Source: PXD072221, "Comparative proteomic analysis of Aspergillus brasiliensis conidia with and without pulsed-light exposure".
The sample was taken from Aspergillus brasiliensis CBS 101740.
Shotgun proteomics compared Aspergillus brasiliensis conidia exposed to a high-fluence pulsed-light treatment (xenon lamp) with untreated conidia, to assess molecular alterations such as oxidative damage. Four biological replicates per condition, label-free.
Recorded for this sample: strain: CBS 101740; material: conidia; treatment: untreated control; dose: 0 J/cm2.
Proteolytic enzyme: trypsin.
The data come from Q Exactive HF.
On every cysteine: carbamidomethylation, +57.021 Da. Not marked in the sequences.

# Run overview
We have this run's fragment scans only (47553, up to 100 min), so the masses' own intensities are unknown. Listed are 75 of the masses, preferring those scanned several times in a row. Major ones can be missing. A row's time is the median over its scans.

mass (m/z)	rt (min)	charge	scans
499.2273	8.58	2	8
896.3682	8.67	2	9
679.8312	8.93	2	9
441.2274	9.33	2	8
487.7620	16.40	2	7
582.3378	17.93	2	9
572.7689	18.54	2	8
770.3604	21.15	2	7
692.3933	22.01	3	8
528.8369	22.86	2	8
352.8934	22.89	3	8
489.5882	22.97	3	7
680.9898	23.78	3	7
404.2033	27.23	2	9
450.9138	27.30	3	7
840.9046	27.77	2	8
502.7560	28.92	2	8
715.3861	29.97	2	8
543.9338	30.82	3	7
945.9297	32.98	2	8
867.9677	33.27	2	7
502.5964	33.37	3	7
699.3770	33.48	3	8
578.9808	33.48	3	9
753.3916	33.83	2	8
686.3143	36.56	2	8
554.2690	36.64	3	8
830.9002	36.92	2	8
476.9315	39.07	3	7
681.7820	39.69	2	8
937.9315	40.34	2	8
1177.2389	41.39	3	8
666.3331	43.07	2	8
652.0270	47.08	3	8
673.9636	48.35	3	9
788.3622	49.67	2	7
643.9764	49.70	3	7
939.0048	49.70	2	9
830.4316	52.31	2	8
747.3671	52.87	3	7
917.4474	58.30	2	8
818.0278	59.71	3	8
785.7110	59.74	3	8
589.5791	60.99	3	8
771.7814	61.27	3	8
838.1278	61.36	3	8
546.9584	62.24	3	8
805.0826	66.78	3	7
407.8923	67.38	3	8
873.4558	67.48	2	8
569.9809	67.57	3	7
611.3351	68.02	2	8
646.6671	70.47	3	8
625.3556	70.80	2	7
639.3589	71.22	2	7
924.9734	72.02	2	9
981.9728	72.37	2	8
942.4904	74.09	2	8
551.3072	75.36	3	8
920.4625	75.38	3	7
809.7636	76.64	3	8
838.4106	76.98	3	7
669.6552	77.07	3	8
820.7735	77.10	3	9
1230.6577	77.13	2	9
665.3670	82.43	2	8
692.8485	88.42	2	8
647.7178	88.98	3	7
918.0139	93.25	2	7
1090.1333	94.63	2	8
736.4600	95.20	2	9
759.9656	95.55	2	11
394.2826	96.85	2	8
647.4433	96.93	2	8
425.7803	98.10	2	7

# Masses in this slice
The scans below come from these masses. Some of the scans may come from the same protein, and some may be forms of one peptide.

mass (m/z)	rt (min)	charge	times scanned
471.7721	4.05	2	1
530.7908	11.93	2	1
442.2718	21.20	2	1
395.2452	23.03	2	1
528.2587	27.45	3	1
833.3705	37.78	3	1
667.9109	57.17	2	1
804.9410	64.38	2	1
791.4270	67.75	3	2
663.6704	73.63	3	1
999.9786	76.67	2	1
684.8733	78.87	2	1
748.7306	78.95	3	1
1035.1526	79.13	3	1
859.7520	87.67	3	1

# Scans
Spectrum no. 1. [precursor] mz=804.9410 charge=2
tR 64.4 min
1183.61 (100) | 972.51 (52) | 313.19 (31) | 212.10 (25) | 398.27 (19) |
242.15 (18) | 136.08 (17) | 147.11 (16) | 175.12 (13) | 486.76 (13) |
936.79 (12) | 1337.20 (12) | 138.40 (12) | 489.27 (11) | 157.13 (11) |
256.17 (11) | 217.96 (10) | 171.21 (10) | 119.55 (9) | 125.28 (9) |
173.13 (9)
Peptide call: AALGLPNPGTLDNISR, probability 0.90
Annotated peaks: 1183.61 y11, 972.51 y9, 313.19 b4, 212.10 int(PN), 242.15 int(ALG), 175.12 y1, 486.76 y9(2+), 489.27 y4, 256.17 b3

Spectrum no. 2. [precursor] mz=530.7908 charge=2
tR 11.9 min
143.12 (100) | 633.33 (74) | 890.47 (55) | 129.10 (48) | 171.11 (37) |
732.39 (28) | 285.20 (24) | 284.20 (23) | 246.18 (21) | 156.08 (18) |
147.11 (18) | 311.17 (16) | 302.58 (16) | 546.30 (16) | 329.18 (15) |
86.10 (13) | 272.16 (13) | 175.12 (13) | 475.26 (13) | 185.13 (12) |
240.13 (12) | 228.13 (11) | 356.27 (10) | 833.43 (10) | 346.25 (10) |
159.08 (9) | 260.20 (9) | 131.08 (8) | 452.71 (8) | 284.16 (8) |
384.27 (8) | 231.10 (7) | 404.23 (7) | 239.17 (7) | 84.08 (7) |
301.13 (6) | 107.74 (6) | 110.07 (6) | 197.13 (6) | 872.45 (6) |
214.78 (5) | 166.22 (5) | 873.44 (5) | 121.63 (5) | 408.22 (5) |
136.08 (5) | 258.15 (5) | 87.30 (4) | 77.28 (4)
Peptide call: AVGTVSAATQR, probability 0.99
Annotated peaks: 143.12 a2, 633.33 y6, 890.47 y9, 171.11 b2, 732.39 y7, 311.17 b4-18, 546.30 y5, 329.18 b4, 175.12 y1, 475.26 y4, 240.13 int(VGT-18), 228.13 b3, 159.08 int(GT), 131.08 int(GT-28), 404.23 y3, 872.45 y9-18, 873.44 y9-17, 408.22 y8-18(2+), 258.15 int(VGT)

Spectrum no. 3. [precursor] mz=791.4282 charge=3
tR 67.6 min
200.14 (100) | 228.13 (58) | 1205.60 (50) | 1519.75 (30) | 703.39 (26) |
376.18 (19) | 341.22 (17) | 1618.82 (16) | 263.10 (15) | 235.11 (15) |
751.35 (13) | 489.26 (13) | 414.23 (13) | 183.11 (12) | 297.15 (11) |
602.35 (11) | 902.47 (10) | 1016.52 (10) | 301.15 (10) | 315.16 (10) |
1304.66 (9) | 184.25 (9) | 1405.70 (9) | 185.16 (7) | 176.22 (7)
Peptide call: NILNSVLVNTVSSEAEVEQAKK, probability 0.90
Annotated peaks: 200.14 a2, 228.13 b2, 1205.60 y11, 1519.75 y14, 341.22 b3, 1618.82 y15, 414.23 int(LNSV), 297.15 int(LNS-18), 902.47 y8, 1016.52 y19(2+), 301.15 int(NSV), 315.16 int(LNS), 1304.66 y12, 1405.70 y13

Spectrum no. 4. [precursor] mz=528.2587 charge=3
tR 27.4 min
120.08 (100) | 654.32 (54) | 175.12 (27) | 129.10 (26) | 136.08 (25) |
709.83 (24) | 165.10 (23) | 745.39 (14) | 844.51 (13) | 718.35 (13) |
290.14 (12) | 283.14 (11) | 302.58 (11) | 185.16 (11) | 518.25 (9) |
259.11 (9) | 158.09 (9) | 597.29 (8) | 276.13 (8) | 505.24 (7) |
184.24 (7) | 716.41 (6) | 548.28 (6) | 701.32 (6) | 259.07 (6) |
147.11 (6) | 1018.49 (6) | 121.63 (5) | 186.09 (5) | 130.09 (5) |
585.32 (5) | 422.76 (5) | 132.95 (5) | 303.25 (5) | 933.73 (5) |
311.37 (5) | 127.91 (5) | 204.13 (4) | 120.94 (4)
Peptide call: FQNAIYRGDVEDR, probability 0.99
Annotated peaks: 120.08 imm(F), 654.32 y11(2+), 175.12 y1, 136.08 imm(Y), 709.83 y12-17(2+), 718.35 y12(2+), 290.14 y2, 518.25 y4, 259.11 b2-17, 158.09 y1-17, 597.29 y10(2+), 276.13 b2, 505.24 y8(2+), 186.09 int(NA)

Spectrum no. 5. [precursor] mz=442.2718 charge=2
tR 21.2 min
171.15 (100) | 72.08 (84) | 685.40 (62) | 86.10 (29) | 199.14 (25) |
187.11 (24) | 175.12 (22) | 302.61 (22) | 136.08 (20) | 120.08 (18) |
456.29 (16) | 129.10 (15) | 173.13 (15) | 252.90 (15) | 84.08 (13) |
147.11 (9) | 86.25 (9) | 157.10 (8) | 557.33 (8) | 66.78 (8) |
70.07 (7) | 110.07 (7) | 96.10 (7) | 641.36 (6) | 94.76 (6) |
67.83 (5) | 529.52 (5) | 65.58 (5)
Peptide call: VVGATPLAR, probability 0.75 / other, probability 0.25
Annotated peaks: 171.15 a2, 72.08 imm(V), 685.40 y7, 86.10 imm(L/I), 199.14 b2, 175.12 y1, 456.29 y4, 129.10 int(VG-28), 157.10 int(VG), 557.33 y5, 70.07 imm(P)

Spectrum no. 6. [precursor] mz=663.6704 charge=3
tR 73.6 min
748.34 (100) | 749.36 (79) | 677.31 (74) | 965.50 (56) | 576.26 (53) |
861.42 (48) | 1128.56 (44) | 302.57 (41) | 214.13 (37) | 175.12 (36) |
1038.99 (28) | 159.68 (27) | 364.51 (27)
Peptide call: NFDKLSFLYLATGDQEK, probability 0.90
Annotated peaks: 748.34 y7, 677.31 y6, 965.50 b8, 576.26 y5, 861.42 y8, 1128.56 b9

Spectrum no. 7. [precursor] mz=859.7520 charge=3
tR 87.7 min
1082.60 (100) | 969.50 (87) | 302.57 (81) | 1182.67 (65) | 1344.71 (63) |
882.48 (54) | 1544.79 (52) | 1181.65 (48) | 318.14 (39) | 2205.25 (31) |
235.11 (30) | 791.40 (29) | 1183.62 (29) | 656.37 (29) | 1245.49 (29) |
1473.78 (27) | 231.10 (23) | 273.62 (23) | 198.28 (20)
Peptide call: FSTESSASSFAEYVISDFLFGKR as its M+2 isotope, probability 0.90
Annotated peaks: 1082.60 y9, 969.50 y8, 1344.71 y11, 882.48 y7, 1544.79 y13, 1181.65 y10, 318.14 b3-18, 235.11 b2, 1473.78 y12, 231.10 int(TE)

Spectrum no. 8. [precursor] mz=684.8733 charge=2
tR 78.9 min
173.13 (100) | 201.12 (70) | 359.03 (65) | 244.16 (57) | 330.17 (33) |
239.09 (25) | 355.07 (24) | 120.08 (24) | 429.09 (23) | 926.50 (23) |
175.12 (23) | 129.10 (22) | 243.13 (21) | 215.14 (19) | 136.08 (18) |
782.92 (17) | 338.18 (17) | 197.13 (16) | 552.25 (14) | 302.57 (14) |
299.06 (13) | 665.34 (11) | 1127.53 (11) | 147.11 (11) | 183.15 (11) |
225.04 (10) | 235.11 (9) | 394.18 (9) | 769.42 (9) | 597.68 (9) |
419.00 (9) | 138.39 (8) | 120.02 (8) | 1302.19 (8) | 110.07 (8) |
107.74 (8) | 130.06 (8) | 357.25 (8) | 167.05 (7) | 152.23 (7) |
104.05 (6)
Peptide call: SLELSAYFTIPK, probability 0.99
Annotated peaks: 173.13 a2, 201.12 b2, 244.16 y2, 330.17 b3, 120.08 imm(F), 926.50 y8, 129.10 y1-18, 243.13 int(LE), 215.14 int(TI), 136.08 imm(Y), 197.13 int(TI-18), 147.11 y1, 235.11 int(AY), 357.25 y3

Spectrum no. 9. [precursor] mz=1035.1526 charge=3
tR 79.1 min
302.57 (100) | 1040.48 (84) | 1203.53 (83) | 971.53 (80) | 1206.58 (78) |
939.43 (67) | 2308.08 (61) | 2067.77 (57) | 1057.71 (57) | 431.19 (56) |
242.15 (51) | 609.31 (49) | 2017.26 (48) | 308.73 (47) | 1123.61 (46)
Peptide call: SNTQIM[Oxidation]PGGQGLLQLDNDYTGDDFSASLK as its M+2 isotope, probability 0.45 / SNTQIMP[Oxidation]GGQGLLQLDNDYTGDDFSASLK as its M+2 isotope, probability 0.10 / other, probability 0.45
Too few site-determining ions to place the modification firmly.
Annotated peaks, taking the likeliest candidate: 1040.48 y10, 1203.53 y11, 939.43 y9, 431.19 b4

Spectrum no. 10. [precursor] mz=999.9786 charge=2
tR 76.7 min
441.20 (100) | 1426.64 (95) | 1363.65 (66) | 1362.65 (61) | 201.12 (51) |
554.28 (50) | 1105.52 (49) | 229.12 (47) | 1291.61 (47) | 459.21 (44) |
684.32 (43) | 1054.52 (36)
Peptide call: DLETIASVDLQEGYAAM[Oxidation]R as its M+1 isotope, probability 0.60 / other, probability 0.40
Annotated peaks: 441.20 b4-18, 1426.64 y13, 201.12 a2, 554.28 b5-18, 1105.52 y10-64, 229.12 b2, 459.21 b4, 684.32 y6

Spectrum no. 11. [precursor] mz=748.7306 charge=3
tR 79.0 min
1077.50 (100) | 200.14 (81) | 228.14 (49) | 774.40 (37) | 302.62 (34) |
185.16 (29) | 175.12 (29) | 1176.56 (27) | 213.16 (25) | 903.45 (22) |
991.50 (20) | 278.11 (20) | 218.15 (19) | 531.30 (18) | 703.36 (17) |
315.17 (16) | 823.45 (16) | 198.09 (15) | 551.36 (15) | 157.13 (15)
Relative to scan 3, the neutral mass is about 128.09 Da lighter. The peaks in common include that scan's b2. Moved by the same mass: that scan's y11 to 1077.50 (y10 here), y12 to 1176.56 (y11 here).
Peptide call: NILNSVLVNTVSSEAEVEQAK, probability 0.90
Annotated peaks: 1077.50 y10, 200.14 a2, 228.14 b2, 774.40 y7, 185.16 int(VL-28), 1176.56 y11, 213.16 int(VL), 903.45 y8, 218.15 y2, 703.36 y6, 315.17 int(LNS)

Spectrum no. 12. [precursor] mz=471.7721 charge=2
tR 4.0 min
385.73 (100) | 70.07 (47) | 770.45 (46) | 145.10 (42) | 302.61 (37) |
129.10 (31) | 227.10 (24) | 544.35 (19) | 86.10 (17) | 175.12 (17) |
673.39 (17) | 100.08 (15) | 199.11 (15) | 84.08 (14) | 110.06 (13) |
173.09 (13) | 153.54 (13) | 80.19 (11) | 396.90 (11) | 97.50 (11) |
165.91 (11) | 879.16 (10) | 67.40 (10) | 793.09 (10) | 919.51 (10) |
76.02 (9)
Peptide call: ATPEQIKR, probability 0.98
Annotated peaks: 385.73 y6(2+), 70.07 imm(P), 770.45 y6, 145.10 a2, 227.10 int(PE), 544.35 y4, 86.10 imm(L/I), 175.12 y1, 673.39 y5, 199.11 int(TP), 84.08 imm(K-17), 173.09 b2

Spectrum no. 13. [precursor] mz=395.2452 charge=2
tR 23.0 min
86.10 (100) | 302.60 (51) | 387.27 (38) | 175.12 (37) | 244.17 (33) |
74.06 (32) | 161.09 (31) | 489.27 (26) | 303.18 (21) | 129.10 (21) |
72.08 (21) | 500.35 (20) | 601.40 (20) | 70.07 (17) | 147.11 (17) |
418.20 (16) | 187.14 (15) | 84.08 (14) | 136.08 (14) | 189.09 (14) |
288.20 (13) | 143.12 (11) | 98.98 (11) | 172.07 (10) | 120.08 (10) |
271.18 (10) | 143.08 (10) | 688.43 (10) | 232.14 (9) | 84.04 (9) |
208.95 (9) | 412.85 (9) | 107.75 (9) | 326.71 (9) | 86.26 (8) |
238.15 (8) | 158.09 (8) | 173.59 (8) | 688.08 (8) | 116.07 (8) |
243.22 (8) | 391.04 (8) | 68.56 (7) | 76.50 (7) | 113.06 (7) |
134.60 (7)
Peptide call: TSTIVLR, probability 0.99
Annotated peaks: 86.10 imm(L/I), 387.27 y3, 175.12 y1, 74.06 a1, 161.09 a2, 72.08 imm(V), 500.35 y4, 601.40 y5, 189.09 b2, 288.20 y2, 271.18 y2-17, 688.43 y6, 158.09 y1-17

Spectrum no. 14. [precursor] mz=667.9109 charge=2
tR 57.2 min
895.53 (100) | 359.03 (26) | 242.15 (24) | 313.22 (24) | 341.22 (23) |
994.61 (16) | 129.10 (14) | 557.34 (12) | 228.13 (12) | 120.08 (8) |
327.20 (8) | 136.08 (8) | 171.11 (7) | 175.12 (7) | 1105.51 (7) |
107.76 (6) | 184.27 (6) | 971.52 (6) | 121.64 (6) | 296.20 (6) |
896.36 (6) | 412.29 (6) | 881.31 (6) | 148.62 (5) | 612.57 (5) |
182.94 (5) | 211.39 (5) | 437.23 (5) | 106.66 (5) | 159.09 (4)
Peptide call: LGAVVPLQPITAR, probability 0.99
Annotated peaks: 895.53 y8, 242.15 b3, 313.22 a4, 341.22 b4, 994.61 y9, 557.34 y5, 228.13 int(GAV), 327.20 int(GAVV), 171.11 b2, 175.12 y1, 296.20 int(VVP)

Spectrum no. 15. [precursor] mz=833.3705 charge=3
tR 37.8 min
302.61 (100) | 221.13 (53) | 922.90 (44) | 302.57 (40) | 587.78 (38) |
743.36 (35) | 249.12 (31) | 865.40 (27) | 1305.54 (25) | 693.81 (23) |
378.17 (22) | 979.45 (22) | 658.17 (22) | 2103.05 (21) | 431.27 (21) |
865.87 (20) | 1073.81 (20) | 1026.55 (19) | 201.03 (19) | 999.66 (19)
Peptide call: TFEYLDEDVPDDNENRDQKR, probability 0.90
Annotated peaks: 221.13 a2, 922.90 y15(2+), 587.78 y9(2+), 743.36 y12(2+), 249.12 b2, 865.40 y14(2+), 693.81 y11(2+), 378.17 b3, 979.45 y16(2+), 431.27 y3

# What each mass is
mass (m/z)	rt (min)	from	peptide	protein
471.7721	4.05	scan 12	ATPEQIKR	J domain-containing protein (A0A1L9UZ19)
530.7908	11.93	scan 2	AVGTVSAATQR	J domain-containing protein (A0A1L9UZ19)
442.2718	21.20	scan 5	VVGATPLAR (uncertain)	CCT-theta (A0A1L9UGM3), if the peptide is right
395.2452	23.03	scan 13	TSTIVLR	CCT-theta (A0A1L9UGM3)
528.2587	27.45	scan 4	FQNAIYRGDVEDR	Coatomer subunit alpha (A0A1L9UK38)
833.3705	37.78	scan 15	TFEYLDEDVPDDNENRDQKR	J domain-containing protein (A0A1L9UZ19)
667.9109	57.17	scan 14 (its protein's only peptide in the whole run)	LGAVVPLQPITAR	Zinc metalloprotease (A0A1L9UI68) (rests on one peptide)
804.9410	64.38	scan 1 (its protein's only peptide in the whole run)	AALGLPNPGTLDNISR	Translocase of outer membrane 40 kDa subunit (A0A1L9UC11) (rests on one peptide)
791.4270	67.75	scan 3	NILNSVLVNTVSSEAEVEQAKK	Coatomer subunit alpha (A0A1L9UK38)
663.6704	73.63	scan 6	NFDKLSFLYLATGDQEK	Coatomer subunit alpha (A0A1L9UK38)
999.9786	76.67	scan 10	DLETIASVDLQEGYAAM[Oxidation]R as its M+1 isotope (uncertain)	Coatomer subunit alpha (A0A1L9UK38), if the peptide is right
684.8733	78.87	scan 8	SLELSAYFTIPK	Coatomer subunit alpha (A0A1L9UK38)
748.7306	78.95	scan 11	NILNSVLVNTVSSEAEVEQAK	Coatomer subunit alpha (A0A1L9UK38)
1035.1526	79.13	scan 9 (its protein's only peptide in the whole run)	SNTQIM[Oxidation]PGGQGLLQLDNDYTGDDFSASLK as its M+2 isotope (only a guess)	Translocase of outer membrane 40 kDa subunit (A0A1L9UC11), if the peptide is right (rests on one peptide)
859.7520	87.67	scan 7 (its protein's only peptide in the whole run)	FSTESSASSFAEYVISDFLFGKR as its M+2 isotope	Zinc metalloprotease (A0A1L9UI68) (rests on one peptide)

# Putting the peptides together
- Scans 2, 12 and 15: 3 peptides of J domain-containing protein (ASPBRDRAFT_36090, A0A1L9UZ19). These scans cover residues 26-36, 115-122 and 238-257 of its 447 residues.
- Scans 3, 4, 6, 8 and 11: 5 peptides of Coatomer subunit alpha (ASPBRDRAFT_196184, A0A1L9UK38). These scans cover residues 711-727, 745-757, 1019-1040 and 1072-1083 of its 1212 residues. Scan 10 may belong here too.
- Scans 7 and 14: 2 peptides of Zinc metalloprotease (ASPBRDRAFT_31025, A0A1L9UI68). These scans cover residues 391-413 and 773-785 of its 1053 residues.